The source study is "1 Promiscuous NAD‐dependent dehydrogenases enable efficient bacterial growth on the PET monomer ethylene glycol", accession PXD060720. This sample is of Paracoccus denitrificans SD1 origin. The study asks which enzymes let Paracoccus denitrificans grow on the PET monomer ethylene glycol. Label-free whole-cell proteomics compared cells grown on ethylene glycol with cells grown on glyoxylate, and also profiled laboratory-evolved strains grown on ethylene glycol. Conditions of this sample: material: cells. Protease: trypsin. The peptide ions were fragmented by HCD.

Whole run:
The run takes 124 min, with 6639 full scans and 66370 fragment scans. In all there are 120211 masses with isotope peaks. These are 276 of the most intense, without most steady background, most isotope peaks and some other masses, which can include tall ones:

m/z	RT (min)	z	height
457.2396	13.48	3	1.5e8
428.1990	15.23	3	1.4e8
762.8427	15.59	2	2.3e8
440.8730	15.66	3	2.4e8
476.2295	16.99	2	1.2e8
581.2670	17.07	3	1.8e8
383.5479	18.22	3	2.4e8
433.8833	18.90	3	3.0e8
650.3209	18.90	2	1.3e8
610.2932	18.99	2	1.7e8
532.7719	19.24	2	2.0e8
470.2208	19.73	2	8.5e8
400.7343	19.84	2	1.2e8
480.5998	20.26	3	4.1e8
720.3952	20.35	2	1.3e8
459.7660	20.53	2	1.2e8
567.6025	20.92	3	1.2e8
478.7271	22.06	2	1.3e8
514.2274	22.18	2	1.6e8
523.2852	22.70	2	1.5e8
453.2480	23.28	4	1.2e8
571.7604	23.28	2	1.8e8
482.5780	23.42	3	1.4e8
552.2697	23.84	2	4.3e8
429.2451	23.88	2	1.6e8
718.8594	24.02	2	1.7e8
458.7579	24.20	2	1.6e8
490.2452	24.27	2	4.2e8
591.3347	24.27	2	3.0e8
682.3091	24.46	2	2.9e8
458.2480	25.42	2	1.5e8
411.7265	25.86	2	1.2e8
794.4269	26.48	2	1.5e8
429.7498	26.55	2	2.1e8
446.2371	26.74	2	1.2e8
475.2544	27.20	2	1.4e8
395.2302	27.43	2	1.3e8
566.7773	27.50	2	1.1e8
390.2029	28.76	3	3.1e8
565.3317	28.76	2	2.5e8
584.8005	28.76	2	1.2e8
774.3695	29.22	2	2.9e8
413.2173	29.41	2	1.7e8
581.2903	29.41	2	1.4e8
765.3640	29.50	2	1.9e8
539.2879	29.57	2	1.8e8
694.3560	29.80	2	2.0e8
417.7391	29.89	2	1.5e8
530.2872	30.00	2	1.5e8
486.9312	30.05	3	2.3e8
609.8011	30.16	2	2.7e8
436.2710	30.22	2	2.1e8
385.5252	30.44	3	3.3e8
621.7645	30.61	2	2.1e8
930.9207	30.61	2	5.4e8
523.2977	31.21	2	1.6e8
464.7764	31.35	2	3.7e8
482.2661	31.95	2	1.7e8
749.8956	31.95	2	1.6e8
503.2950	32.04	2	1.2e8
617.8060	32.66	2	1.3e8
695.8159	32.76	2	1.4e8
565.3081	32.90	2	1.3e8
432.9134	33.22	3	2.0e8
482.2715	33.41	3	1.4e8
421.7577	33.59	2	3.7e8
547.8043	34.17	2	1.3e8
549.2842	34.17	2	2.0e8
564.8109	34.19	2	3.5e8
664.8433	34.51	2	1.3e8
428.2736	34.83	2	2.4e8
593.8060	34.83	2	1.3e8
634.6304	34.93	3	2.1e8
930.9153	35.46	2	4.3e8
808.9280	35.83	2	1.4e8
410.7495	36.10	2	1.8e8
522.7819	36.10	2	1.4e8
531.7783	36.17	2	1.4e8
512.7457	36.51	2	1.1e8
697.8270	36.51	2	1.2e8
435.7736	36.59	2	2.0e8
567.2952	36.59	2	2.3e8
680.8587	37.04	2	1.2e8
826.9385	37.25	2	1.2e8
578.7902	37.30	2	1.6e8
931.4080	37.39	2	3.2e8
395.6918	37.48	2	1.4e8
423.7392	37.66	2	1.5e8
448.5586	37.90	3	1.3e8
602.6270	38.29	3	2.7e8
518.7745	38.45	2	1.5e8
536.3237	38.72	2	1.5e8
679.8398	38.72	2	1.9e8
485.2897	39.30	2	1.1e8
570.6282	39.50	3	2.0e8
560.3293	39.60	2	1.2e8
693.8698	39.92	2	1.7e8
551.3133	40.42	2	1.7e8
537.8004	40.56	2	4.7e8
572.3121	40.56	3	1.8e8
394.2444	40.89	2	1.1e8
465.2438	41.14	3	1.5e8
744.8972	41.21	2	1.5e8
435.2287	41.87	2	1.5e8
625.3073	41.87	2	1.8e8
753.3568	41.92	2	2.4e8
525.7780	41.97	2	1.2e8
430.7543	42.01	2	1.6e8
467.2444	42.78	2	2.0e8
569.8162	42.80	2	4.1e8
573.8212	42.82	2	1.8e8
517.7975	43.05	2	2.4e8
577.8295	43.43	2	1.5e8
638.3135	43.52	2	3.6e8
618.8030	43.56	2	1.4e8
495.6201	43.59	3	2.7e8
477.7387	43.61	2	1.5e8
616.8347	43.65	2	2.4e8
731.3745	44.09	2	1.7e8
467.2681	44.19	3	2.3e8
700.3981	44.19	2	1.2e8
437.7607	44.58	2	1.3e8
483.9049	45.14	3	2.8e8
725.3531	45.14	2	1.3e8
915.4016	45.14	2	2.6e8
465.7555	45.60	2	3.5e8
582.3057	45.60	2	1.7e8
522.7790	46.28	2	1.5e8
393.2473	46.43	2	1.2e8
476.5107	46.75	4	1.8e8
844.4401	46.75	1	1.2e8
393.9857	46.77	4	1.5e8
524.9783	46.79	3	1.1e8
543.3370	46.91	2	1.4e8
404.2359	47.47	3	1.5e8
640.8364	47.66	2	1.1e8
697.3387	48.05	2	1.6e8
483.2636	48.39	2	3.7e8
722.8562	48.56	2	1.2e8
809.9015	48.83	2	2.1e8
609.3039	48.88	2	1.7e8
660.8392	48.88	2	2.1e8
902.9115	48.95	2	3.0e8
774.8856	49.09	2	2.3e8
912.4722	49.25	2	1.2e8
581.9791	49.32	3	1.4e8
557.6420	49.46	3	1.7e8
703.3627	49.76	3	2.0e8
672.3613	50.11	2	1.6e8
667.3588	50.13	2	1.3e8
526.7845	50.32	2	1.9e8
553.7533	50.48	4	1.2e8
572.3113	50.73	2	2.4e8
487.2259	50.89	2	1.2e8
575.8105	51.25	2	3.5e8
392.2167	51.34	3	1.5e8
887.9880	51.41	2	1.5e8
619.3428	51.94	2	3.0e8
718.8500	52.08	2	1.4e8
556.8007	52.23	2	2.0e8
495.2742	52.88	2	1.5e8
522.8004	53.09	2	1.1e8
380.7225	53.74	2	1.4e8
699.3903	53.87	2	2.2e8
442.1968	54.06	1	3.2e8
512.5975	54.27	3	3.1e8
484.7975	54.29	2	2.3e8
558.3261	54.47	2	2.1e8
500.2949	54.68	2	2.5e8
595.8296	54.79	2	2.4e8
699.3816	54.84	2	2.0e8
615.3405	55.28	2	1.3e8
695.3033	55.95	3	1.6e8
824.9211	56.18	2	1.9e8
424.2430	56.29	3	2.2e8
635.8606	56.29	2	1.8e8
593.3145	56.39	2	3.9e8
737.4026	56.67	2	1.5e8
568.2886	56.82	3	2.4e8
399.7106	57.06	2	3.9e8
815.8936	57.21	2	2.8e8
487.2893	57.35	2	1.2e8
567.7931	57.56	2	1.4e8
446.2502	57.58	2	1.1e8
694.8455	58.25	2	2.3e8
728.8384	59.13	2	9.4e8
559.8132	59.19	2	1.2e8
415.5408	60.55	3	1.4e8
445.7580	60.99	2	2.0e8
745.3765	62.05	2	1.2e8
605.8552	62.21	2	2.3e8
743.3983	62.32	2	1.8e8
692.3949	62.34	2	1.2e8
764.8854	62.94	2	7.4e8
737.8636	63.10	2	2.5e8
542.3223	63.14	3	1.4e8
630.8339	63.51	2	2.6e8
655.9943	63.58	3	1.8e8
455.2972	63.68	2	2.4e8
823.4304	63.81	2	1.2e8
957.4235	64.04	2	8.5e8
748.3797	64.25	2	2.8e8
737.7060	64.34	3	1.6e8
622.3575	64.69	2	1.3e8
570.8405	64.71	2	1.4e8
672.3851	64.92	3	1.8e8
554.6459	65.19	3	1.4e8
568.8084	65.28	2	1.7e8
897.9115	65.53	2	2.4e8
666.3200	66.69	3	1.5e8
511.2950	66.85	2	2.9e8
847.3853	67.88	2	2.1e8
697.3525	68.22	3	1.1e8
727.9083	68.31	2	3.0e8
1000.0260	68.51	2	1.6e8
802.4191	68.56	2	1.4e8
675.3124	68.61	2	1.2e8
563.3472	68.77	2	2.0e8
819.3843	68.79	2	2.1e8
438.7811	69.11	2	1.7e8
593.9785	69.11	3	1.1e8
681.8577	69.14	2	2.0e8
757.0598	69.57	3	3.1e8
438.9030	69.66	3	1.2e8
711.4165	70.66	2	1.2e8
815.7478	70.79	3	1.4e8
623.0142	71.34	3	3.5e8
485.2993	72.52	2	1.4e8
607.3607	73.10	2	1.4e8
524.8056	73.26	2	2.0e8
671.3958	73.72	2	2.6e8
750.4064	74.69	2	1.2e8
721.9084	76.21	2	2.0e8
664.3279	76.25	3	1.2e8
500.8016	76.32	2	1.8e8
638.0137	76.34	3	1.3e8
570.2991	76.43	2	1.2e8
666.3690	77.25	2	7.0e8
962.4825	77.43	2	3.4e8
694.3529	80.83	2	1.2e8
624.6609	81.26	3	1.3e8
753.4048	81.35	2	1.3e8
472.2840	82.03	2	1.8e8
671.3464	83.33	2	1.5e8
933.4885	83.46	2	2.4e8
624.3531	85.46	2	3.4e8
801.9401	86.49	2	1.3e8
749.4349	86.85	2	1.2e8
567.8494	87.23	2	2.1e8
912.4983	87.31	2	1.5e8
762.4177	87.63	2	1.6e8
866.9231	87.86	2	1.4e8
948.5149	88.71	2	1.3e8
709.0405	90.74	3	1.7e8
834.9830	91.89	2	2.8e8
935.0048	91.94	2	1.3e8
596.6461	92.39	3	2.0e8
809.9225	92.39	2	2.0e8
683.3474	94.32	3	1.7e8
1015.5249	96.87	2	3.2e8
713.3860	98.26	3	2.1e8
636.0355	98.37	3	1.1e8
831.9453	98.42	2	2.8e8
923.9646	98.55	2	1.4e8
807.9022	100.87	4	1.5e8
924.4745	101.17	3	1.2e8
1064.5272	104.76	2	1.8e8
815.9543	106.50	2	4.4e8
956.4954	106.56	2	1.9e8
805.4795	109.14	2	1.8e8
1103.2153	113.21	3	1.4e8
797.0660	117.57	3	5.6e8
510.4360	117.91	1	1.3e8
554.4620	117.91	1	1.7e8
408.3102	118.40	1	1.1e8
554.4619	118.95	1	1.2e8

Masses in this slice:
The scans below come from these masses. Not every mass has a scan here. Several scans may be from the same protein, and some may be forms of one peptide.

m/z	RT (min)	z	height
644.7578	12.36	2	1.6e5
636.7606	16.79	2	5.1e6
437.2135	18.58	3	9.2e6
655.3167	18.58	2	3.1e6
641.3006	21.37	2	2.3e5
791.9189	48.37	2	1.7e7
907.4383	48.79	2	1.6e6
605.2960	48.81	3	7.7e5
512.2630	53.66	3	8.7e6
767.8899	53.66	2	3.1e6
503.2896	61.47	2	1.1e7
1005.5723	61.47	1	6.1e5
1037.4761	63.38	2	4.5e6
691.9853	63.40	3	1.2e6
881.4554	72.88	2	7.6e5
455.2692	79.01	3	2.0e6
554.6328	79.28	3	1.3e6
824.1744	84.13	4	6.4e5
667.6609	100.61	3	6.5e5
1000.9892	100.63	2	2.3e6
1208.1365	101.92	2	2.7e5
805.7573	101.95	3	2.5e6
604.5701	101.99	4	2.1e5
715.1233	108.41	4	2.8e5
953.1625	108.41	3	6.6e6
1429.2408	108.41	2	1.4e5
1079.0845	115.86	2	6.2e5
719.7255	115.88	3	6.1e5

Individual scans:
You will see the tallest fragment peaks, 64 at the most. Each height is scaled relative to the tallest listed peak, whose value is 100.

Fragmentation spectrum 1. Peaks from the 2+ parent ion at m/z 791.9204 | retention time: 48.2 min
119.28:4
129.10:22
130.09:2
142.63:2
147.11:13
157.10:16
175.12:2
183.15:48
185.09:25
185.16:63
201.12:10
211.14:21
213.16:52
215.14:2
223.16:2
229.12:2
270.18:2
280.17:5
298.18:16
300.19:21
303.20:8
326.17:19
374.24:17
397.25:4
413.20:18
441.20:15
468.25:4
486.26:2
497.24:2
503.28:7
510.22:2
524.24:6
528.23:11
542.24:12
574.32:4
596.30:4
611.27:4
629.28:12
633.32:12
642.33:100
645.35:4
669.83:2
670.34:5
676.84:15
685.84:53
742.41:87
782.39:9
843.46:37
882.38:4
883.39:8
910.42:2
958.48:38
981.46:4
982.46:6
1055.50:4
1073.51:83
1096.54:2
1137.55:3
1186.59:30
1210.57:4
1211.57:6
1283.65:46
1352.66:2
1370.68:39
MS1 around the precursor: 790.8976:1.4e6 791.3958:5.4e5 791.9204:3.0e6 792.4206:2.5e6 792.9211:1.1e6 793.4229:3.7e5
Marked peaks: y1 (147.11) | y3 (303.20) | y4 (374.24) | y5 (503.28) | y6 (574.32) | y7 (645.35) | y8 (742.41) | y9 (843.46) | y10 (958.48) | y11 (1073.51) | y12 (1186.59) | y13 (1283.65) | y13^2 (642.33) | y14 (1370.68) | y14^2 (685.84) | b2 (213.16) | b3 (300.19) | b4 (397.25) | y1-H2O (129.10) | y1-NH3 (130.09) | y5-NH3 (486.26) | y11-H2O (1055.50) | y13-H2O^2 (633.32) | y14-H2O (1352.66) | y14-H2O^2 (676.84) | a2 (185.16) | internal GV (157.10) | internal PI-CO (183.15) | internal SP (185.09) | internal IS (201.12) | internal PI (211.14) | internal ID (229.12) | internal ISP-H2O (280.17) | internal ISP (298.18) | internal PID (326.17) | internal SPID (413.20) | internal PIDD (441.20) | internal PAAEAG (497.24) | internal PIDDT (542.24)
Peptide: VISPIDDTPAAEAGVK (prob. 99%)

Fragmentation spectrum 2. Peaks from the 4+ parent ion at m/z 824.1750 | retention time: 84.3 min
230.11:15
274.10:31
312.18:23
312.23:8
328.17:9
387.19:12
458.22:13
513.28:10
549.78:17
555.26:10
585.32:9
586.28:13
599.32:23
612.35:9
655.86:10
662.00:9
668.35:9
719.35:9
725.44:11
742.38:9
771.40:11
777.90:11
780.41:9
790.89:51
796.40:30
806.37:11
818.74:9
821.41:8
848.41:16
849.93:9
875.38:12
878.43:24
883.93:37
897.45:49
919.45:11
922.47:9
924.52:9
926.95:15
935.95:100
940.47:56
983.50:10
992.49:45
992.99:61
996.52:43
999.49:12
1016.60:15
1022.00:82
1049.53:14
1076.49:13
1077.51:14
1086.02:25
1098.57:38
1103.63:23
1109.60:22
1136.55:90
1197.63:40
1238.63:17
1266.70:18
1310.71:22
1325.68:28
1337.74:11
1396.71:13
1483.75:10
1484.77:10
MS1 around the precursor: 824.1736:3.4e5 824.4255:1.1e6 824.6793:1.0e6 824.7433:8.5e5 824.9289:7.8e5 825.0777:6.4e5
Marked peaks: y2 (312.18) | y4 (555.26) | y5 (668.35) | y7 (796.40) | y8 (897.45) | y9 (996.52) | y10 (1109.60) | y12 (1325.68) | y13 (1396.71) | y14 (1483.75) | y14^2 (742.38) | y15^2 (777.90) | y16^2 (821.41) | y17^2 (849.93) | y18^2 (878.43) | y19^2 (935.95) | y20^2 (992.49) | y20^3 (662.00) | b3 (274.10) | b4 (387.19) | b5 (458.22) | b6 (586.28) | b8 (771.40) | b10 (999.49) | b11 (1098.57) | b11^2 (549.78) | b12 (1197.63) | b12^2 (599.32) | b13 (1310.71) | b13^2 (655.86) | y19-H2O^2 (926.95) | b20-H2O^2 (940.47) | internal ASA (230.11) | internal VVL (312.23) | internal PMV (328.17) | y20^2 M+1 (992.99)
Peptide: TGDLAQGKPMVVLIN(+0.98)GGSASASEIVTGALQDHR (prob. 90%)

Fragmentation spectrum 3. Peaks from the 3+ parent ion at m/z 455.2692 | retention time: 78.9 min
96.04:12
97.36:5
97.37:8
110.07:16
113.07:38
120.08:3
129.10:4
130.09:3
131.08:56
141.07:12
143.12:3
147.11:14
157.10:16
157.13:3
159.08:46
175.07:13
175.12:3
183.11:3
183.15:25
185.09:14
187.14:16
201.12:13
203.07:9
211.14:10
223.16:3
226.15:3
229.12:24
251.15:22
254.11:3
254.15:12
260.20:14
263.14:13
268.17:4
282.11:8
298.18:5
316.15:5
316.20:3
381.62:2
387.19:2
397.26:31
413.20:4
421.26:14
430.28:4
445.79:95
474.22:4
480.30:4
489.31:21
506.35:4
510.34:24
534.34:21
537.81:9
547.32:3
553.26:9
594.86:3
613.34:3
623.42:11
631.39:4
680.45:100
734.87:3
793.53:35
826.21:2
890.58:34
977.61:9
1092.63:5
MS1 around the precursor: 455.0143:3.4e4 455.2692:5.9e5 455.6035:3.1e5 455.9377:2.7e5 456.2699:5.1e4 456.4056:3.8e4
Marked peaks: y1 (147.11) | y2 (260.20) | y3 (397.26) | y4 (510.34) | y5 (623.42) | y6 (680.45) | y7 (793.53) | y8 (890.58) | y8^2 (445.79) | y9 (977.61) | y9^2 (489.31) | b2 (159.08) | b4 (387.19) | b5 (474.22) | y1-H2O (129.10) | y1-NH3 (130.09) | y9-H2O^2 (480.30) | y10-H2O^2 (537.81) | b2-H2O (141.07) | b3-H2O (254.15) | b6-H2O (553.26) | a2 (131.08) | internal SP-CO (157.10) | internal DS-CO (175.07) | internal PL-CO (183.15) | internal SP (185.09) | internal LD-CO (201.12) | internal DS (203.07) | internal PL (211.14) | internal IH-CO (223.16) | internal LD (229.12) | internal IH (251.15) | internal PLG (268.17) | internal SPL (298.18) | internal LDS (316.15) | internal LDSP (413.20) | internal GLIH (421.26) | imm. H (110.07)
Peptide: GTLDSPLGLIHLK (prob. 99%)

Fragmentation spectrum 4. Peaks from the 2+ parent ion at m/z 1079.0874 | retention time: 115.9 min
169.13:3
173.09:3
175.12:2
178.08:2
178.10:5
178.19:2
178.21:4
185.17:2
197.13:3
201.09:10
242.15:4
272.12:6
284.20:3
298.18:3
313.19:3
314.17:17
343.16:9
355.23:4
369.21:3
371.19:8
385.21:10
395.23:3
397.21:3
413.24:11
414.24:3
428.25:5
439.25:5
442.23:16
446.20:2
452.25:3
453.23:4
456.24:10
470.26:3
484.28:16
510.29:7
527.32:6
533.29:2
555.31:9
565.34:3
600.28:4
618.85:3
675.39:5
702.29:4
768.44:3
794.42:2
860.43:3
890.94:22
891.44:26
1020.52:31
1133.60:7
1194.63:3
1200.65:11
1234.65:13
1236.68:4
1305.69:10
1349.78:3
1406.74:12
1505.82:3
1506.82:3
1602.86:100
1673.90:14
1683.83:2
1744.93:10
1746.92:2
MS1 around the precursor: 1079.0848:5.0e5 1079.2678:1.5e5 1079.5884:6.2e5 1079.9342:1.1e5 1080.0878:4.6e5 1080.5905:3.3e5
Marked peaks: y1 (175.12) | y3 (453.23) | y6 (794.42) | y8 (1020.52) | y9 (1133.60) | y10 (1234.65) | y11 (1305.69) | y12 (1406.74) | y13 (1505.82) | y14 (1602.86) | y15 (1673.90) | y16 (1744.93) | b2 (201.09) | b3 (314.17) | b4 (413.24) | b5 (484.28) | b6 (555.31) | b4-H2O (395.23) | a2 (173.09) | internal PV-CO (169.13) | internal PV (197.13) | internal VAA (242.15) | internal IVA (284.20) | internal PVT (298.18) | internal IVAA (355.23) | internal APVT (369.21) | internal PELV (439.25) | internal PVTAT (470.26) | y13 M+1 (1506.82)
Peptide: AEIVAAPVTATLPELVEMFR (prob. 99%)
Likely interfering peptide: GGTLVVVRPEVELVVTASDIPEQITVDLTGK [z=3] - b5 (428.25) | b6 (527.32) | y5 (533.29) | y11 (1200.65) | b13 (1349.78)

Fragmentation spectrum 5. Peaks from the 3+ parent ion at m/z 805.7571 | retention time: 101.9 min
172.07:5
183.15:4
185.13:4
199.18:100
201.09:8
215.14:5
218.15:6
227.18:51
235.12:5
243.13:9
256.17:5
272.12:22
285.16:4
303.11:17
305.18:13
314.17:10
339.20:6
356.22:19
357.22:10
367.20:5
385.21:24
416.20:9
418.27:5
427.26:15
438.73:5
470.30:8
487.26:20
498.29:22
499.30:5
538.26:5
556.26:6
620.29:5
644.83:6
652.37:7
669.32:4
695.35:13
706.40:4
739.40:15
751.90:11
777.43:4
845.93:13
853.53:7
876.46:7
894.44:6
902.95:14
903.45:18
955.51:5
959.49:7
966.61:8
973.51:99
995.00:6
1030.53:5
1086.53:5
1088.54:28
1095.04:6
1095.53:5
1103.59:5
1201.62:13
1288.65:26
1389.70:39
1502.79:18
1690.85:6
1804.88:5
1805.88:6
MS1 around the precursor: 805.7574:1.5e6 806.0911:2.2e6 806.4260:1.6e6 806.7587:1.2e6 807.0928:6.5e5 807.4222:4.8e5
Marked peaks: y2 (218.15) | y3 (305.18) | y4 (418.27) | y6 (652.37) | y7 (739.40) | y8 (876.46) | y8^2 (438.73) | y9 (973.51) | y9^2 (487.26) | y10 (1088.54) | y11 (1201.62) | y12 (1288.65) | y12^2 (644.83) | y13 (1389.70) | y13^2 (695.35) | y14 (1502.79) | y14^2 (751.90) | y16 (1690.85) | y16^2 (845.93) | y17 (1804.88) | y17^2 (902.95) | y18^2 (959.49) | y19^2 (995.00) | y20^2 (1030.53) | y21^2 (1095.04) | b2 (227.18) | b3 (356.22) | b4 (427.26) | b5 (498.29) | y9-H2O (955.51) | y17-NH3^2 (894.44) | y21-NH3^2 (1086.53) | a2 (199.18) | a5 (470.30) | internal NG (172.07) | internal AI (185.13) | internal EA (201.09) | internal LT (215.14) | internal PH (235.12) | internal IE (243.13) | internal AAI (256.17) | internal EAA (272.12) | internal ING (285.16) | internal NGM (303.11) | internal IEA (314.17) | internal IEAA (385.21) | internal INGM (416.20) | y17^2 M+1 (903.45) | y17 M+1 (1805.88)
Peptide: LIEAAINGMLTSLDPHSSFLSAK (prob. 99%)

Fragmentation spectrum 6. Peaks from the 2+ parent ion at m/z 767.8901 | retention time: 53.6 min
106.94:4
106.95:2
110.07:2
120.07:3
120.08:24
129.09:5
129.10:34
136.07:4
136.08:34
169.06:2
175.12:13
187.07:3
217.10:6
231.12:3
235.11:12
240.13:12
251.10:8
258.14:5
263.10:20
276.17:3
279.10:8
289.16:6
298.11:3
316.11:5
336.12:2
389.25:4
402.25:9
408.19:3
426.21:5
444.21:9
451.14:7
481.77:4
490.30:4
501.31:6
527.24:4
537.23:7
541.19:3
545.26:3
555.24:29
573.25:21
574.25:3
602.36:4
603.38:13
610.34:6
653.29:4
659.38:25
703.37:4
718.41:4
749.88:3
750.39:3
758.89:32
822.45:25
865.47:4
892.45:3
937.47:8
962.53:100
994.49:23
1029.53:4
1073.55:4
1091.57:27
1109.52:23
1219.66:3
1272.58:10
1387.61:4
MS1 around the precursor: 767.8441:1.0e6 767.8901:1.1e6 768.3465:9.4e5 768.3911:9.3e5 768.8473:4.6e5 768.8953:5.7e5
Marked peaks: y1 (175.12) | y2 (276.17) | y3 (389.25) | y4 (490.30) | y5 (603.38) | y6 (718.41) | y7 (865.47) | y8 (962.53) | y8^2 (481.77) | y9 (1091.57) | y10 (1219.66) | y10^2 (610.34) | y12^2 (703.37) | b2 (187.07) | b3 (316.11) | b4 (444.21) | b5 (573.25) | y9-H2O (1073.55) | b2-H2O (169.06) | b3-H2O (298.11) | b5-H2O (555.24) | a5 (545.26) | precursor-H2O^2 (758.89) | internal EK-H2O (240.13) | internal EK (258.14) | imm. F (120.08)
Peptide: EGEKEPFDLTITR (prob. 99%)
Likely interfering peptide: FDYDGDYGTVLNR [z=2] - b2 (263.10) | y2 (289.16) | y3 (402.25) | y4 (501.31) | b4 (541.19) | y5 (602.36) | y6 (659.38) | y7 (822.45) | y8 (937.47) | y9 (994.49) | y10 (1109.52) | y11 (1272.58) | y12 (1387.61)

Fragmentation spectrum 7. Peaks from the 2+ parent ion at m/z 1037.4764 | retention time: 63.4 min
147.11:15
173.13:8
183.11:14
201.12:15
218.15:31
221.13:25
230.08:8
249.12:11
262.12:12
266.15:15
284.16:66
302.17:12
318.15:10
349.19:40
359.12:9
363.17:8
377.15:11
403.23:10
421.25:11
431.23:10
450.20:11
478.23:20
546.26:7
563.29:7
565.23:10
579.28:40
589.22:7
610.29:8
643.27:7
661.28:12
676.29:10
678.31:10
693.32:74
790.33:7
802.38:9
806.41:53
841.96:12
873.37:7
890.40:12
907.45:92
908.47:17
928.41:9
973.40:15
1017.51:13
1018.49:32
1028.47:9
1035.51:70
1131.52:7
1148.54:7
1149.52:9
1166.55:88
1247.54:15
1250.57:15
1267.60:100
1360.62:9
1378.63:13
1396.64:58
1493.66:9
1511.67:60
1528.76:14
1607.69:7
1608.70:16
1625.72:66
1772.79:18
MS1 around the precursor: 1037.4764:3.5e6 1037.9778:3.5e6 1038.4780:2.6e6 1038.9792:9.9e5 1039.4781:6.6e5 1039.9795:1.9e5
Marked peaks: y1 (147.11) | y2 (218.15) | y3 (349.19) | y4 (478.23) | y5 (579.28) | y6 (693.32) | y7 (806.41) | y8 (907.45) | y9 (1035.51) | y10 (1166.55) | y11 (1267.60) | y12 (1396.64) | y13 (1511.67) | y14 (1625.72) | y15 (1772.79) | b2 (201.12) | b3 (302.17) | b5 (563.29) | b6 (678.31) | y6-NH3 (676.29) | y9-H2O (1017.51) | y9-NH3 (1018.49) | y10-H2O (1148.54) | y10-NH3 (1149.52) | y11-NH3 (1250.57) | y12-H2O (1378.63) | y13-H2O (1493.66) | y14-NH3 (1608.70) | y16-H2O^2 (928.41) | b2-H2O (183.11) | b3-H2O (284.16) | b4-H2O (431.23) | b5-NH3 (546.26) | b6-NH3 (661.28) | b7-NH3 (790.33) | b8-H2O (890.40) | a2 (173.13) | precursor-H2O^2 (1028.47) | internal TF-CO (221.13) | internal ND (230.08) | internal TF (249.12) | internal FN (262.12) | internal NDE (359.12) | internal TFN (363.17) | internal FND (377.15) | internal STFN (450.20)
Peptide: ISTFNDETMQTLNTEMAK (prob. 99%)

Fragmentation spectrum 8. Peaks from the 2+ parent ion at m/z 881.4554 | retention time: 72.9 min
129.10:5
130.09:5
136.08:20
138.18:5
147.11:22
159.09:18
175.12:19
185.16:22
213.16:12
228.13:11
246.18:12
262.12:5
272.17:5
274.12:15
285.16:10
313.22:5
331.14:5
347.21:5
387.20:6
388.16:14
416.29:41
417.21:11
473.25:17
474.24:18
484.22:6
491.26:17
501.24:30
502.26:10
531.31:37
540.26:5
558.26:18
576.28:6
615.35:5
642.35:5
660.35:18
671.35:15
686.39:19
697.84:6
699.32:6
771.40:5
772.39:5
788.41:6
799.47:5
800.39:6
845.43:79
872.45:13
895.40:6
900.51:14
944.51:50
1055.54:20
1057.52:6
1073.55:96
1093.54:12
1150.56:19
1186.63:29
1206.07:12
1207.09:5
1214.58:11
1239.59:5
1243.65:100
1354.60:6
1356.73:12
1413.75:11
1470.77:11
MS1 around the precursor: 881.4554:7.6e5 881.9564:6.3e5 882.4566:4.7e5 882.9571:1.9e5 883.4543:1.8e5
Marked peaks: y1 (147.11) | y2 (246.18) | y4 (416.29) | y5 (531.31) | y6 (660.35) | y7 (788.41) | y8 (845.43) | y9 (944.51) | y10 (1073.55) | y11 (1186.63) | y12 (1243.65) | y13 (1356.73) | y14 (1413.75) | y15 (1470.77) | b7 (576.28) | y1-H2O (129.10) | y1-NH3 (130.09) | y6-H2O (642.35) | y7-NH3 (771.40) | y10-H2O (1055.54) | b3-H2O (274.12) | b4-H2O (331.14) | b5-H2O (388.16) | b6-H2O (501.24) | b7-H2O (558.26) | b8-H2O (671.35) | b9-H2O (800.39) | b13-NH3 (1214.58) | precursor-H2O^2 (872.45) | internal LV-CO (185.16) | internal LV (213.16) | internal GGL (228.13) | internal FGG (262.12) | internal VGQ (285.16)
Peptide: GSFGGLGIEVGQEDGLVK (prob. 99%)

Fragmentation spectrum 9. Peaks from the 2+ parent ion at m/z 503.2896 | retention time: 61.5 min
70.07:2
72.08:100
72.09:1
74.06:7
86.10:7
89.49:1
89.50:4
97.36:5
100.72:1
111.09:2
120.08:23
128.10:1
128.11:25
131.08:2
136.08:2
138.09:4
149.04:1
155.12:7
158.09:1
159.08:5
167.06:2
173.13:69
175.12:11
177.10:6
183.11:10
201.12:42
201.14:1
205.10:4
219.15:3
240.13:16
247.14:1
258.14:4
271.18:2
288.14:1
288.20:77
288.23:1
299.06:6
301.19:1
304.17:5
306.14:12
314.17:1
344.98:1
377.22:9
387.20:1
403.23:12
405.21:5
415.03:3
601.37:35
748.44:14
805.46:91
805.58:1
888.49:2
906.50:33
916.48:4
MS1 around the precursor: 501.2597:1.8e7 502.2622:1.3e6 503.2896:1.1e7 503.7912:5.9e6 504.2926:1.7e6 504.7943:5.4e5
Marked peaks: y1 (175.12) | y2 (288.20) | y3 (403.23) | y5 (601.37) | y5^2 (301.19) | y6 (748.44) | y7 (805.46) | y8 (906.50) | b2 (201.12) | b3 (258.14) | b4 (405.21) | y1-NH3 (158.09) | y2-NH3 (271.18) | y8-H2O (888.49) | b2-H2O (183.11) | b3-H2O (240.13) | b4-H2O (387.20) | a2 (173.13) | a4 (377.22) | internal TG-CO (131.08) | internal TG (159.08) | internal GF-CO (177.10) | internal GF (205.10) | internal FV-CO (219.15) | internal FV (247.14) | internal TGF-H2O (288.14) | internal GFV (304.17) | internal TGF (306.14) | internal VVD (314.17) | imm. V (72.08) | imm. T (74.06) | imm. L/I (86.10) | imm. F (120.08)
Peptide: VTGFVVDLR (prob. 99%)

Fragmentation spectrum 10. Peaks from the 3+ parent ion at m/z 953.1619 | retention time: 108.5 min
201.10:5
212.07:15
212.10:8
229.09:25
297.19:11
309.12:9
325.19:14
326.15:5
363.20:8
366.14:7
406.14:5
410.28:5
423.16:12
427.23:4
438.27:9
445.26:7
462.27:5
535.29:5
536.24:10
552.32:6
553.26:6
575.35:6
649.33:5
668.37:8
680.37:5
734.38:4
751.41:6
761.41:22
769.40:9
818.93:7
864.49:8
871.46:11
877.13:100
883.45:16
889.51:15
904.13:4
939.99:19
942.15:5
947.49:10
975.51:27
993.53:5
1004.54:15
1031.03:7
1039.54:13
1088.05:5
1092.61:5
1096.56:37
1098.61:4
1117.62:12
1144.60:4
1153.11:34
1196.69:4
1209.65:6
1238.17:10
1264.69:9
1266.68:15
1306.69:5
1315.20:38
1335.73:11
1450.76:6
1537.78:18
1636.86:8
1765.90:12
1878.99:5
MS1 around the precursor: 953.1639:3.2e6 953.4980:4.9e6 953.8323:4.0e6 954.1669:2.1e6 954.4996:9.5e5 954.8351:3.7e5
Marked peaks: y3 (363.20) | y4 (462.27) | y5 (575.35) | y7 (761.41) | y8 (889.51) | y8^2 (445.26) | y9 (1004.54) | y10 (1117.62) | y11 (1264.69) | y12 (1335.73) | y12^2 (668.37) | y13 (1450.76) | y14 (1537.78) | y14^2 (769.40) | y15 (1636.86) | y15^2 (818.93) | y16 (1765.90) | y16^2 (883.45) | y17 (1878.99) | y17^2 (939.99) | y18^2 (975.51) | y19^2 (1039.54) | y20^2 (1096.56) | y21^2 (1153.11) | y22^2 (1209.65) | y23^2 (1238.17) | y24^2 (1266.68) | y25^2 (1315.20) | y25^3 (877.13) | b2 (229.09) | b3 (326.15) | y19-NH3^2 (1031.03) | y20-NH3^2 (1088.05) | y21-NH3^2 (1144.60) | y25-NH3^2 (1306.69) | b2-NH3 (212.07) | b3-NH3 (309.12) | b4-NH3 (366.14) | b5-NH3 (423.16) | b6-NH3 (536.24) | b7-NH3 (649.33) | a2 (201.10) | precursor-NH3^3 (947.49) | internal NP (212.10) | internal PGGL (325.19) | internal LNQA (427.23) | internal PGGLL (438.27) | internal PGGLLN (552.32)
Peptide: NNPGGLLNQAIEVSDAFLDKGEIVSTR (prob. 99%)

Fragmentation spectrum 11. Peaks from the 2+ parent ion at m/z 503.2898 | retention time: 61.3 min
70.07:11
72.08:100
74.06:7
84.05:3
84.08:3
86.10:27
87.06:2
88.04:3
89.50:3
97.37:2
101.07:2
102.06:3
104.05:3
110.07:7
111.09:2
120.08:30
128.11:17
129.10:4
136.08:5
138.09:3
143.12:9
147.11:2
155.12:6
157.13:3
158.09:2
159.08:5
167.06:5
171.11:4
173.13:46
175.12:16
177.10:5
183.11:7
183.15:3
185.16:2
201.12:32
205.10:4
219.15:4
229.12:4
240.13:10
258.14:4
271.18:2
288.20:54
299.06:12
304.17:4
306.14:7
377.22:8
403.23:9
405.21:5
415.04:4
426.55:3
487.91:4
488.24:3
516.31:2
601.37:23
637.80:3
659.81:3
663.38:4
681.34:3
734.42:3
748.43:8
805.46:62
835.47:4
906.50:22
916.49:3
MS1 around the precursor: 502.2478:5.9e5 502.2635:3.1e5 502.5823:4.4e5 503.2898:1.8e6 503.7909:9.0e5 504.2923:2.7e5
Same precursor as scan 9 and at about the same time. The peaks in common include that scan's b4, y1, y2, y3, y5, y6, y7 and y8.
Marked peaks: y1 (175.12) | y2 (288.20) | y3 (403.23) | y5 (601.37) | y6 (748.43) | y7 (805.46) | y8 (906.50) | b2 (201.12) | b3 (258.14) | b4 (405.21) | y1-NH3 (158.09) | y2-NH3 (271.18) | b2-H2O (183.11) | b3-H2O (240.13) | a2 (173.13) | a4 (377.22) | internal TG (159.08) | internal GF-CO (177.10) | internal GF (205.10) | internal DL (229.12) | internal GFV (304.17) | internal TGF (306.14) | imm. V (72.08) | imm. T (74.06) | imm. L/I (86.10) | imm. D (88.04) | imm. F (120.08)
Peptide: VTGFVVDLR (prob. 99%)
Likely interfering peptide: GITAFIVER [z=2] - b2 (171.11) | y4 (516.31) | y5 (663.38) | y6 (734.42) | y7 (835.47)

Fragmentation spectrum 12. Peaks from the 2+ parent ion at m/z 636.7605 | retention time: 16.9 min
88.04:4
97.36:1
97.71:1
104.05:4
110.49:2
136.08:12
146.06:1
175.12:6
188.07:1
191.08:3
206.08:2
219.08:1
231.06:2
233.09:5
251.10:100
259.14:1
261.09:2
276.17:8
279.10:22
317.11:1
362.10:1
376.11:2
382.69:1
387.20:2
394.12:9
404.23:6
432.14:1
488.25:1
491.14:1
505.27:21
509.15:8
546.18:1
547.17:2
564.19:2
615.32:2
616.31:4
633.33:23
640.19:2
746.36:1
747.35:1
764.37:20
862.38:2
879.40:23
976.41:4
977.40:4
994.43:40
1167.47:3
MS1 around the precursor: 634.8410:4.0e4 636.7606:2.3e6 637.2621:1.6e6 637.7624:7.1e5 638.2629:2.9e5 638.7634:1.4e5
Marked peaks: y1 (175.12) | y2 (276.17) | y3 (404.23) | y4 (505.27) | y5 (633.33) | y6 (764.37) | y6^2 (382.69) | y7 (879.40) | y8 (994.43) | b2 (279.10) | b3 (394.12) | b4 (509.15) | b5 (640.19) | y2-NH3 (259.14) | y3-NH3 (387.20) | y4-NH3 (488.25) | y5-H2O (615.32) | y5-NH3 (616.31) | y6-H2O (746.36) | y6-NH3 (747.35) | y7-NH3 (862.38) | y8-H2O (976.41) | y8-NH3 (977.40) | b2-H2O (261.09) | b3-H2O (376.11) | b4-H2O (491.14) | a1 (88.04) | a2 (251.10) | internal DD (231.06) | internal DDM (362.10) | imm. M (104.05) | imm. Y (136.08)
Peptide: DYDDMQTQTR (prob. 99%)

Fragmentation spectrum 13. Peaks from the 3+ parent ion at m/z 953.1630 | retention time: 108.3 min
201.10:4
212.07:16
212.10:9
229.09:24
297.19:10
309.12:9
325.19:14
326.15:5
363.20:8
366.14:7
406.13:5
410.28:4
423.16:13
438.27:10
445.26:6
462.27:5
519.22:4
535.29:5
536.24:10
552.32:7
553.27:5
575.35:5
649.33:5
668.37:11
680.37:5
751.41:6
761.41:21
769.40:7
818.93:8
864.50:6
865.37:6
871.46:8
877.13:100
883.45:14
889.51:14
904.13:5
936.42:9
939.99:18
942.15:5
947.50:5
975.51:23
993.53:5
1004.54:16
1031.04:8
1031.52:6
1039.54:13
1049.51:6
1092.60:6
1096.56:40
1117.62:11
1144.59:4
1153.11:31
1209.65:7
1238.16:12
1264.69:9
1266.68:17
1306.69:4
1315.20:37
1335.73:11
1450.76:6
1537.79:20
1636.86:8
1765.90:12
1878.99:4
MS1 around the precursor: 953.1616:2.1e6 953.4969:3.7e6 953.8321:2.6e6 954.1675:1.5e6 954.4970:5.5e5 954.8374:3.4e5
Same precursor as scan 10 and at about the same time. Shared peaks include that scan's y19^2, y20^2, y21^2, y22^2, y23^2, y24^2, y25^2 and y25^3.
Marked peaks: y3 (363.20) | y4 (462.27) | y5 (575.35) | y7 (761.41) | y8 (889.51) | y8^2 (445.26) | y9 (1004.54) | y10 (1117.62) | y11 (1264.69) | y12 (1335.73) | y12^2 (668.37) | y13 (1450.76) | y14 (1537.79) | y14^2 (769.40) | y15 (1636.86) | y15^2 (818.93) | y16 (1765.90) | y16^2 (883.45) | y17 (1878.99) | y17^2 (939.99) | y18^2 (975.51) | y19^2 (1039.54) | y20^2 (1096.56) | y21^2 (1153.11) | y22^2 (1209.65) | y23^2 (1238.16) | y24^2 (1266.68) | y25^2 (1315.20) | y25^3 (877.13) | b2 (229.09) | b3 (326.15) | b6 (553.27) | y19-NH3^2 (1031.04) | y21-NH3^2 (1144.59) | y25-NH3^2 (1306.69) | b2-NH3 (212.07) | b3-NH3 (309.12) | b4-NH3 (366.14) | b5-NH3 (423.16) | b6-NH3 (536.24) | b7-NH3 (649.33) | a2 (201.10) | precursor-NH3^3 (947.50) | internal NP (212.10) | internal PGGL (325.19) | internal PGGLL (438.27) | internal PGGLLN (552.32)
Peptide: NNPGGLLNQAIEVSDAFLDKGEIVSTR (prob. 99%)

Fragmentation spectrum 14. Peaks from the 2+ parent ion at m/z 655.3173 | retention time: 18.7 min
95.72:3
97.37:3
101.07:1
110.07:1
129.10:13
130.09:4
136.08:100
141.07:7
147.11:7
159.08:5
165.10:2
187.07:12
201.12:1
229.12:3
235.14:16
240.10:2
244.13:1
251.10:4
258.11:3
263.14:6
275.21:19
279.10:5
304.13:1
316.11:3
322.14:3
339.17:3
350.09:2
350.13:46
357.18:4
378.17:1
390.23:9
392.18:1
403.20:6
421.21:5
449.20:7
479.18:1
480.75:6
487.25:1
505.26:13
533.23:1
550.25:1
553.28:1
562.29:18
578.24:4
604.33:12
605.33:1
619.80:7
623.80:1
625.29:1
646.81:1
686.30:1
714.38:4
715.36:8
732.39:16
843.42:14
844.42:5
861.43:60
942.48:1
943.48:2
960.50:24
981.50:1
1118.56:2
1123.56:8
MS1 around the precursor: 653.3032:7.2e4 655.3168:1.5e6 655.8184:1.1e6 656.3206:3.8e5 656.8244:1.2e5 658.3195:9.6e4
Marked peaks: y1 (147.11) | y2 (275.21) | y3 (390.23) | y4 (505.26) | y5 (604.33) | y6 (732.39) | y7 (861.43) | y8 (960.50) | y8^2 (480.75) | y9 (1123.56) | y9^2 (562.29) | y10^2 (619.80) | b2 (187.07) | b3 (350.13) | b4 (449.20) | b5 (578.24) | y1-H2O (129.10) | y1-NH3 (130.09) | y4-H2O (487.25) | y6-H2O (714.38) | y6-NH3 (715.36) | y7-H2O (843.42) | y9-H2O^2 (553.28) | a2 (159.08) | a3 (322.14) | a4 (421.21) | a5 (550.25) | precursor-NH3^2 (646.81) | internal VE-CO (201.12) | internal VE (229.12) | internal YV-CO (235.14) | internal EQ-H2O (240.10) | internal DK (244.13) | internal DY-CO (251.10) | internal EQ (258.11) | internal YV (263.14) | internal DY (279.10) | internal VEQ-H2O (339.17) | internal VEQ (357.18) | internal DYV (378.17) | internal YVE (392.18) | imm. Q (101.07) | imm. Y (136.08)
Peptide: ADYVEQVDDKK (prob. 99%)

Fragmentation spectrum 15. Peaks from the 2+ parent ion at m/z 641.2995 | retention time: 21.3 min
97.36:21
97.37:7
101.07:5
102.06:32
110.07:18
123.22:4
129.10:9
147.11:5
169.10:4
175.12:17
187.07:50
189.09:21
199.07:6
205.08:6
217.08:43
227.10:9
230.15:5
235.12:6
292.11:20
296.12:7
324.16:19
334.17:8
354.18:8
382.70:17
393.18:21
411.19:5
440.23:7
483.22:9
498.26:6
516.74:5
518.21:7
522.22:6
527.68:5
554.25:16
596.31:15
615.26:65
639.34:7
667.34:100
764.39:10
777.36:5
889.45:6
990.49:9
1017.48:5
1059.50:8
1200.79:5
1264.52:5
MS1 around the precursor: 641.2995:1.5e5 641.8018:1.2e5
Marked peaks: y2 (205.08) | y3 (292.11) | y5 (518.21) | y6 (615.26) | b5 (596.31) | b6 (667.34) | b7 (764.39) | b9 (990.49) | y2-H2O (187.07) | b10-H2O (1059.50) | internal AP (169.10) | internal ES-CO (189.09) | internal ES-H2O (199.07) | internal ES (217.08) | internal PE (227.10) | internal PPE (324.16) | internal PQQ (354.18) | internal PQQE (483.22) | internal PQQEA (554.25) | imm. Q (101.07) | imm. E (102.06)
Peptide: LPQQEAPPESEG (prob. 90%)

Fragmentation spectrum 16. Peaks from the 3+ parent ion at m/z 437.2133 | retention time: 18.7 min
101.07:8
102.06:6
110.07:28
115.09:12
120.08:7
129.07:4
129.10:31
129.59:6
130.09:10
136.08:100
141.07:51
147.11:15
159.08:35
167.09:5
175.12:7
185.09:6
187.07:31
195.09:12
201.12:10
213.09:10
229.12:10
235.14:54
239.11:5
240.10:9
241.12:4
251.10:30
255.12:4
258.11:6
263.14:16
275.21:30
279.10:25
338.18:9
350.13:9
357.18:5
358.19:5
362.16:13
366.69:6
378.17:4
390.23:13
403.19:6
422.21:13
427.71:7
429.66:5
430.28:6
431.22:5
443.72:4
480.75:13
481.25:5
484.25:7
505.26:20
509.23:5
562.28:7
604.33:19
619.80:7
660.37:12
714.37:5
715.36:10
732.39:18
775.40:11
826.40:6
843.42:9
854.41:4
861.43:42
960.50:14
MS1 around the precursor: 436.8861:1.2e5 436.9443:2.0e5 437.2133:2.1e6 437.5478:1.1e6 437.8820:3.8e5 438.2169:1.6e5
The same neutral mass as scan 14, at another charge and at about the same time. Recurring here: that scan's y4, y5, y6, y7, y8, y8^2, y9^2 and y10^2.
Marked peaks: y1 (147.11) | y2 (275.21) | y3 (390.23) | y4 (505.26) | y5 (604.33) | y6 (732.39) | y7 (861.43) | y7^2 (431.22) | y8 (960.50) | y8^2 (480.75) | y9^2 (562.28) | y10^2 (619.80) | b2 (187.07) | b3 (350.13) | y1-H2O (129.10) | y1-NH3 (130.09) | y2-NH3^2 (129.59) | y6-H2O (714.37) | y6-NH3 (715.36) | y6-NH3^2 (358.19) | y7-H2O (843.42) | y7-H2O^2 (422.21) | a2 (159.08) | internal VE-CO (201.12) | internal VE (229.12) | internal YV-CO (235.14) | internal EQ-H2O (240.10) | internal DY-CO (251.10) | internal EQ (258.11) | internal YV (263.14) | internal DY (279.10) | internal VEQ (357.18) | internal DYV (378.17) | imm. Q (101.07) | imm. E (102.06) | imm. Y (136.08)
Peptide: ADYVEQVDDKK (prob. 99%)

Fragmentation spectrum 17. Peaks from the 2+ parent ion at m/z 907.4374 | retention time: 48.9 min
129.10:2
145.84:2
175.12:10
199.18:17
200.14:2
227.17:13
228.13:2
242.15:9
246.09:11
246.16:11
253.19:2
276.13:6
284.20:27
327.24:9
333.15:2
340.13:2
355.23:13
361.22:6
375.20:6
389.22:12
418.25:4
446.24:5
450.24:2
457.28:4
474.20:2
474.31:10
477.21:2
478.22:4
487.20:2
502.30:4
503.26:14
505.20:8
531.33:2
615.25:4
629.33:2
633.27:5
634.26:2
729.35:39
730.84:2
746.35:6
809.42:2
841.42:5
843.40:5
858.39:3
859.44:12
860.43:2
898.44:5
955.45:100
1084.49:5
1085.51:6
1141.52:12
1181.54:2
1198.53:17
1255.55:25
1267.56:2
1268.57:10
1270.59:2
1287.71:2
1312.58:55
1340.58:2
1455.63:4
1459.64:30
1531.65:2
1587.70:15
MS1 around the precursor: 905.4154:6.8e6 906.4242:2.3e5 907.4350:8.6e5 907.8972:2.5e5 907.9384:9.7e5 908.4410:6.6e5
Marked peaks: y1 (175.12) | y2 (246.16) | y3 (375.20) | y4 (446.24) | y5 (503.26) | y7 (729.35) | y8 (858.39) | y9 (955.45) | y9^2 (478.22) | y10 (1084.49) | y11 (1141.52) | y12 (1198.53) | y13 (1255.55) | y14 (1312.58) | y15 (1459.64) | y17 (1587.70) | b2 (227.17) | b3 (284.20) | b4 (355.23) | b5 (502.30) | b10 (859.44) | b10-H2O (841.42) | a2 (199.18) | a4 (327.24) | a5 (474.31) | precursor-H2O^2 (898.44) | internal LGA (242.15) | internal GAF (276.13) | internal GAFG (333.15) | internal LGAF (389.22)
Peptide: ILGAFGGGGEPEPEGAEAR (prob. 99%)

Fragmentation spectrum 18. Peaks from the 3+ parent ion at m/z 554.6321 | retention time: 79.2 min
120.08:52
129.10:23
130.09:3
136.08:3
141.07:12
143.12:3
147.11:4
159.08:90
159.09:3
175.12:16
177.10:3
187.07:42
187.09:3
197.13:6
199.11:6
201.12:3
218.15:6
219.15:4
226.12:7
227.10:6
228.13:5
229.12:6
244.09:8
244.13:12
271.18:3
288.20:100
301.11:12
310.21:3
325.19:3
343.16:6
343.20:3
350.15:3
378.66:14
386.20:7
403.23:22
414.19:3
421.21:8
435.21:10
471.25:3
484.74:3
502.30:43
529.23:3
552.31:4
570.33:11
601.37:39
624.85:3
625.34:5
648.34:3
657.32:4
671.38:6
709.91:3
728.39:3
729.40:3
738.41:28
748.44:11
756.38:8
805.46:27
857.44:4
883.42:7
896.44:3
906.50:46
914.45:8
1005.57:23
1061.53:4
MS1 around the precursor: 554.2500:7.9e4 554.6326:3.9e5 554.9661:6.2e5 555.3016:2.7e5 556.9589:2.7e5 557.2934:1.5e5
Against scan 11, the neutral mass is about 656.31 Da heavier. The peaks in common include scan 11's y1, y2, y3, y5, y6, y7 and y8. Shifted by that mass: scan 11's b2 to 857.44 (b9 here), b3 to 914.45 (b10 here), b4 to 1061.53 (b11 here).
Marked peaks: y1 (175.12) | y2 (288.20) | y3 (403.23) | y4 (502.30) | y5 (601.37) | y6 (748.44) | y7 (805.46) | y8 (906.50) | y9 (1005.57) | y11^2 (624.85) | y13^2 (709.91) | y14^2 (738.41) | b2 (187.07) | b3 (244.09) | b4 (301.11) | b5 (414.19) | b6 (529.23) | b7 (657.32) | b8 (756.38) | b9 (857.44) | b10 (914.45) | b11 (1061.53) | y2-NH3 (271.18) | y3-NH3 (386.20) | y14-H2O^2 (729.40) | b10-H2O (896.44) | a2 (159.08) | a8 (728.39) | internal VT (201.12) | internal GGI (228.13) | internal ID (229.12) | internal DK (244.13) | internal GGID (343.16) | internal DKV (343.20) | imm. F (120.08)
Peptide: DAGGIDKVTGFVVDLR (prob. 99%)

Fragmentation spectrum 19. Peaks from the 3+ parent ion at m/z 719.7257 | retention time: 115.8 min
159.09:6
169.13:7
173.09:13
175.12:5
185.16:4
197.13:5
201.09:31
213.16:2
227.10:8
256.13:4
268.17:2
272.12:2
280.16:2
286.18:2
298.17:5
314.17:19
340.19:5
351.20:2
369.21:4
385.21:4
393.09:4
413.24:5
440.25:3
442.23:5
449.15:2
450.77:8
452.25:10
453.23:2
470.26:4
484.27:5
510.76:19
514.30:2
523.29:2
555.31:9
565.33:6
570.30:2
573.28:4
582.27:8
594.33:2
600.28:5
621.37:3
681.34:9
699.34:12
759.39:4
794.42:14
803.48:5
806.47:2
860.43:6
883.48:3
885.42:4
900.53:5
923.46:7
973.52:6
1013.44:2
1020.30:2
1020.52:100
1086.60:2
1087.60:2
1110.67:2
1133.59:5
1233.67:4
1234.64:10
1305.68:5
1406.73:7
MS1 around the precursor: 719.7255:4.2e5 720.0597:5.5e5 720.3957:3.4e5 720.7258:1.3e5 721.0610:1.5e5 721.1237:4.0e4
Same neutral mass as scan 4, at another charge and at about the same time. Shared peaks include that scan's y1, y3, y6, y8, y9, y10, y11 and y12.
Marked peaks: y1 (175.12) | y3 (453.23) | y4 (582.27) | y5 (681.34) | y6 (794.42) | y7 (923.46) | y8 (1020.52) | y8^2 (510.76) | y9 (1133.59) | y10 (1234.64) | y11 (1305.68) | y12 (1406.73) | b2 (201.09) | b3 (314.17) | b4 (413.24) | b5 (484.27) | b6 (555.31) | a2 (173.09) | a3 (286.18) | internal PV-CO (169.13) | internal IV-CO (185.16) | internal PV (197.13) | internal IV (213.16) | internal PE (227.10) | internal APV (268.17) | internal PVT-H2O (280.16) | internal PVT (298.17) | internal LPE (340.19) | internal APVT (369.21) | internal PVTAT (470.26) | internal PELVEM (699.34)
Peptide: AEIVAAPVTATLPELVEMFR (prob. 99%)

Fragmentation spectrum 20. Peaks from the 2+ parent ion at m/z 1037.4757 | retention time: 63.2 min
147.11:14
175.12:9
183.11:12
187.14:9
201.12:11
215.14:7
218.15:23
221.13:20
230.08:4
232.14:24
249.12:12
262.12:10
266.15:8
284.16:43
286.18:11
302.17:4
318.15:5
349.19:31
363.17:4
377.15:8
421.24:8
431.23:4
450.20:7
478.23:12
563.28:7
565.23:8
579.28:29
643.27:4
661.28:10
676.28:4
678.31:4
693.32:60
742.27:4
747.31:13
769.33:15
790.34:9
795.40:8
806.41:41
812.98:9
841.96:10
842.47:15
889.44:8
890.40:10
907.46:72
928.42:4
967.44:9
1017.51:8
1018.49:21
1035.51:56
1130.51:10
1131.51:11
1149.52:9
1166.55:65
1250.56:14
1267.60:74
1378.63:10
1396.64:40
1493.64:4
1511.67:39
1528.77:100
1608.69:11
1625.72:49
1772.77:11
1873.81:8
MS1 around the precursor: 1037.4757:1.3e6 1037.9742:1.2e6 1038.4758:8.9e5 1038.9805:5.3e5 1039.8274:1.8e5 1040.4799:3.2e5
The same precursor as scan 7 and at about the same time. Recurring here: scan 7's y8, y9, y10, y11, y12, y13, y14 and y15.
Marked peaks: y1 (147.11) | y2 (218.15) | y3 (349.19) | y4 (478.23) | y5 (579.28) | y6 (693.32) | y7 (806.41) | y8 (907.46) | y9 (1035.51) | y10 (1166.55) | y11 (1267.60) | y12 (1396.64) | y13 (1511.67) | y14 (1625.72) | y15 (1772.77) | b2 (201.12) | b3 (302.17) | b5 (563.28) | b6 (678.31) | y8-H2O (889.44) | y9-H2O (1017.51) | y9-NH3 (1018.49) | y10-NH3 (1149.52) | y12-H2O (1378.63) | y14-NH3 (1608.69) | y16-H2O^2 (928.42) | b2-H2O (183.11) | b3-H2O (284.16) | b4-H2O (431.23) | b6-NH3 (661.28) | b8-H2O (890.40) | internal TL-CO (187.14) | internal TL (215.14) | internal TF-CO (221.13) | internal ND (230.08) | internal TF (249.12) | internal FN (262.12) | internal TFN (363.17) | internal FND (377.15) | internal STFN (450.20)
Peptide: ISTFNDETMQTLNTEMAK (prob. 99%)

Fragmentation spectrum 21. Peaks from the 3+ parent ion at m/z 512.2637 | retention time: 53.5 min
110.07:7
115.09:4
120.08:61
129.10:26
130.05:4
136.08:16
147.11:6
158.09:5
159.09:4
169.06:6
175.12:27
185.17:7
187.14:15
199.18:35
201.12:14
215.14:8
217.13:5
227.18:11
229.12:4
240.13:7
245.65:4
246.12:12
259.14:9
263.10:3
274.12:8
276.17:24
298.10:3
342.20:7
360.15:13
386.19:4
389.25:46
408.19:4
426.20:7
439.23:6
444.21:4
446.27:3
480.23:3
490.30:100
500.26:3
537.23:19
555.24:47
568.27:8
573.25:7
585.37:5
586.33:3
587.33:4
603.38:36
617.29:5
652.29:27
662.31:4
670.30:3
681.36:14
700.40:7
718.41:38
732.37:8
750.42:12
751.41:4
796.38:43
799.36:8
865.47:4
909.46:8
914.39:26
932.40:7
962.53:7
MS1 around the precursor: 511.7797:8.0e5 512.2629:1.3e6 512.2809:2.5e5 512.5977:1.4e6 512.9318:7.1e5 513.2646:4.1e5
The same neutral mass as scan 6, at another charge and at about the same time. Shared peaks include scan 6's b5, y1, y2, y3, y4, y5, y6 and y8.
Marked peaks: y1 (175.12) | y2 (276.17) | y3 (389.25) | y4 (490.30) | y4^2 (245.65) | y5 (603.38) | y6 (718.41) | y8 (962.53) | b4 (444.21) | b5 (573.25) | b6 (670.30) | b8 (932.40) | y1-NH3 (158.09) | y2-NH3 (259.14) | y5-H2O (585.37) | y6-H2O (700.40) | b2-H2O (169.06) | b3-H2O (298.10) | b4-H2O (426.20) | b5-H2O (555.24) | b6-H2O (652.29) | b7-H2O (799.36) | b8-H2O (914.39) | internal LT-CO (187.14) | internal DL-CO (201.12) | internal LT (215.14) | internal DL (229.12) | internal FD (263.10) | internal PFD (360.15) | imm. F (120.08)
Peptide: EGEKEPFDLTITR (prob. 99%)
Likely interfering peptide: LLDLETYR [z=2] - b2 (227.18) | b3 (342.20) | y3 (439.23) | y4 (568.27) | y5 (681.36) | y6 (796.38) | y7 (909.46)

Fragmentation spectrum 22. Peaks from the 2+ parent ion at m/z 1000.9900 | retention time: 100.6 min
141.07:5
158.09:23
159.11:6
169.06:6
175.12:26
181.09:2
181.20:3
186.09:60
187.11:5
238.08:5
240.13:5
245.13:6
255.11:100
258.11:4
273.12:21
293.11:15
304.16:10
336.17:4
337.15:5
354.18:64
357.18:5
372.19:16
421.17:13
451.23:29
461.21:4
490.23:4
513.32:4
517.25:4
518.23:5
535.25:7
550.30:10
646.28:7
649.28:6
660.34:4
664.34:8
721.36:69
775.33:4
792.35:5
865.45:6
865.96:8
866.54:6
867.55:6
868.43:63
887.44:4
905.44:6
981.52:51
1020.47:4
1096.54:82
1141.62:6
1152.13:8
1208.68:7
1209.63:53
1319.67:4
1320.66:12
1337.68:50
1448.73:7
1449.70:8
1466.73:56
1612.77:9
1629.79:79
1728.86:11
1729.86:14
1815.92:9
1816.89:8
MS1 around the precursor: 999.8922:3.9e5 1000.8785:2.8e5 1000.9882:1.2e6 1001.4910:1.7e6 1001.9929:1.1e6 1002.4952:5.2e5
Marked peaks: y1 (175.12) | y2 (304.16) | y3 (451.23) | y4 (550.30) | y5 (664.34) | y6 (721.36) | y7 (868.43) | y8 (981.52) | y9 (1096.54) | y10 (1209.63) | y11 (1337.68) | y12 (1466.73) | y13 (1629.79) | y14 (1728.86) | b2 (186.09) | b3 (273.12) | b4 (372.19) | b5 (535.25) | b7 (792.35) | b8 (905.44) | b9 (1020.47) | y11-H2O (1319.67) | y11-NH3 (1320.66) | y11-H2O^2 (660.34) | y12-H2O (1448.73) | y12-NH3 (1449.70) | y13-NH3 (1612.77) | b2-NH3 (169.06) | b3-H2O (255.11) | b4-H2O (354.18) | b5-H2O (517.25) | b5-NH3 (518.23) | b6-H2O (646.28) | b7-NH3 (775.33) | a2 (158.09) | a3 (245.13) | internal SV-CO (159.11) | internal SV (187.11) | internal EQ (258.11) | internal YE (293.11) | internal QLD (357.18) | internal YEQ (421.17) | internal NVFE (490.23) | y14 M+1 (1729.86)
Peptide: NASVYEQLDLFGNVFER (prob. 99%)

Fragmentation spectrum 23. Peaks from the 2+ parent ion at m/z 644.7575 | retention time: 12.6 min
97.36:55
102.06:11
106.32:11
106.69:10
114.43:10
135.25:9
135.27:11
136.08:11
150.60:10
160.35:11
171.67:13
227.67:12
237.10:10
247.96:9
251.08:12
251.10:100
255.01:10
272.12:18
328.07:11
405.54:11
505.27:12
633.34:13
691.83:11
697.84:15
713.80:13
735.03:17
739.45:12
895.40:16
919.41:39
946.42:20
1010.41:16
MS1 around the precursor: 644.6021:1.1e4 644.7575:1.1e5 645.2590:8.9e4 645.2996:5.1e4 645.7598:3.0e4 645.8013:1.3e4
Compared with scan 12, the neutral mass is about 15.99 Da heavier. The peaks in common include that scan's y4 and y5. Shifted by that mass: that scan's y7 to 895.40, y8 to 1010.41.
Marked peaks: y4 (505.27) | y5 (633.34) | y7 (895.40) | y8 (1010.41) | y8-CH4SO (946.42) | a2 (251.10) | imm. Y (136.08)
Peptide: DYDDM(+15.99)QTQTR (prob. 90%)

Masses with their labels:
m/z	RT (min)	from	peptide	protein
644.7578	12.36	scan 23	DYDDM(+15.99)QTQTR	Carboxyl-terminal protease (A1B501)
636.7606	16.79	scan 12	DYDDMQTQTR	Carboxyl-terminal protease (A1B501)
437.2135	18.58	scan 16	ADYVEQVDDKK	Carboxyl-terminal protease (A1B501)
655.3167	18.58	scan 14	ADYVEQVDDKK	Carboxyl-terminal protease (A1B501)
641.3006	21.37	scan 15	LPQQEAPPESEG	CBS domain containing protein (A1B8B7)
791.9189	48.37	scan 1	VISPIDDTPAAEAGVK	Carboxyl-terminal protease (A1B501)
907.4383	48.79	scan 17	ILGAFGGGGEPEPEGAEAR	CBS domain containing protein (A1B8B7)
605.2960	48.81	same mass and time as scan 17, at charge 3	ILGAFGGGGEPEPEGAEAR	CBS domain containing protein (A1B8B7)
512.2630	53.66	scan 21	EGEKEPFDLTITR	Carboxyl-terminal protease (A1B501)
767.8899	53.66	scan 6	EGEKEPFDLTITR	Carboxyl-terminal protease (A1B501)
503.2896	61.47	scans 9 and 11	VTGFVVDLR	Carboxyl-terminal protease (A1B501)
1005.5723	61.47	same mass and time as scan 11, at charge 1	VTGFVVDLR	Carboxyl-terminal protease (A1B501)
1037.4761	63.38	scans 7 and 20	ISTFNDETMQTLNTEMAK	Carboxyl-terminal protease (A1B501)
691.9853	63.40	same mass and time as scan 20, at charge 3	ISTFNDETMQTLNTEMAK	Carboxyl-terminal protease (A1B501)
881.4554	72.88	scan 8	GSFGGLGIEVGQEDGLVK	Carboxyl-terminal protease (A1B501)
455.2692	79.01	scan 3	GTLDSPLGLIHLK	CBS domain containing protein (A1B8B7)
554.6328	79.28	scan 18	DAGGIDKVTGFVVDLR	Carboxyl-terminal protease (A1B501)
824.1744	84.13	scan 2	TGDLAQGKPMVVLIN(+0.98)GGSASASEIVTGALQDHR	Carboxyl-terminal protease (A1B501)
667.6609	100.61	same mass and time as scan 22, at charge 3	NASVYEQLDLFGNVFER	Carboxyl-terminal protease (A1B501)
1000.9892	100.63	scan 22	NASVYEQLDLFGNVFER	Carboxyl-terminal protease (A1B501)
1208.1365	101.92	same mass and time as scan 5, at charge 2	LIEAAINGMLTSLDPHSSFLSAK	Carboxyl-terminal protease (A1B501)
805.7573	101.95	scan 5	LIEAAINGMLTSLDPHSSFLSAK	Carboxyl-terminal protease (A1B501)
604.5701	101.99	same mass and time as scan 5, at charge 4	LIEAAINGMLTSLDPHSSFLSAK	Carboxyl-terminal protease (A1B501)
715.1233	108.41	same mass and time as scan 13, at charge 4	NNPGGLLNQAIEVSDAFLDKGEIVSTR	Carboxyl-terminal protease (A1B501)
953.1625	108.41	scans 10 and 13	NNPGGLLNQAIEVSDAFLDKGEIVSTR	Carboxyl-terminal protease (A1B501)
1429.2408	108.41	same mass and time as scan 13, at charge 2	NNPGGLLNQAIEVSDAFLDKGEIVSTR	Carboxyl-terminal protease (A1B501)
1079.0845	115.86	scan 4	AEIVAAPVTATLPELVEMFR	CBS domain containing protein (A1B8B7)
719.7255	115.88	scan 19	AEIVAAPVTATLPELVEMFR	CBS domain containing protein (A1B8B7)

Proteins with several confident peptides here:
- Scans 1, 2, 5, 6, 7, 8, 9, 10, 11, 12, 13, 14, 16, 18, 20, 21, 22 and 23: 12 peptides of Carboxyl-terminal protease (Pden_2508, A1B501). These scans cover residues 34-50, 53-130, 170-182, 203-220, 224-266 and 280-312 of its 471 residues.
- Scans 3, 4, 15, 17 and 19: 4 peptides of CBS domain containing protein (Pden_3694, A1B8B7). These scans cover residues 39-57, 87-106, 118-130 and 299-310 of its 310 residues.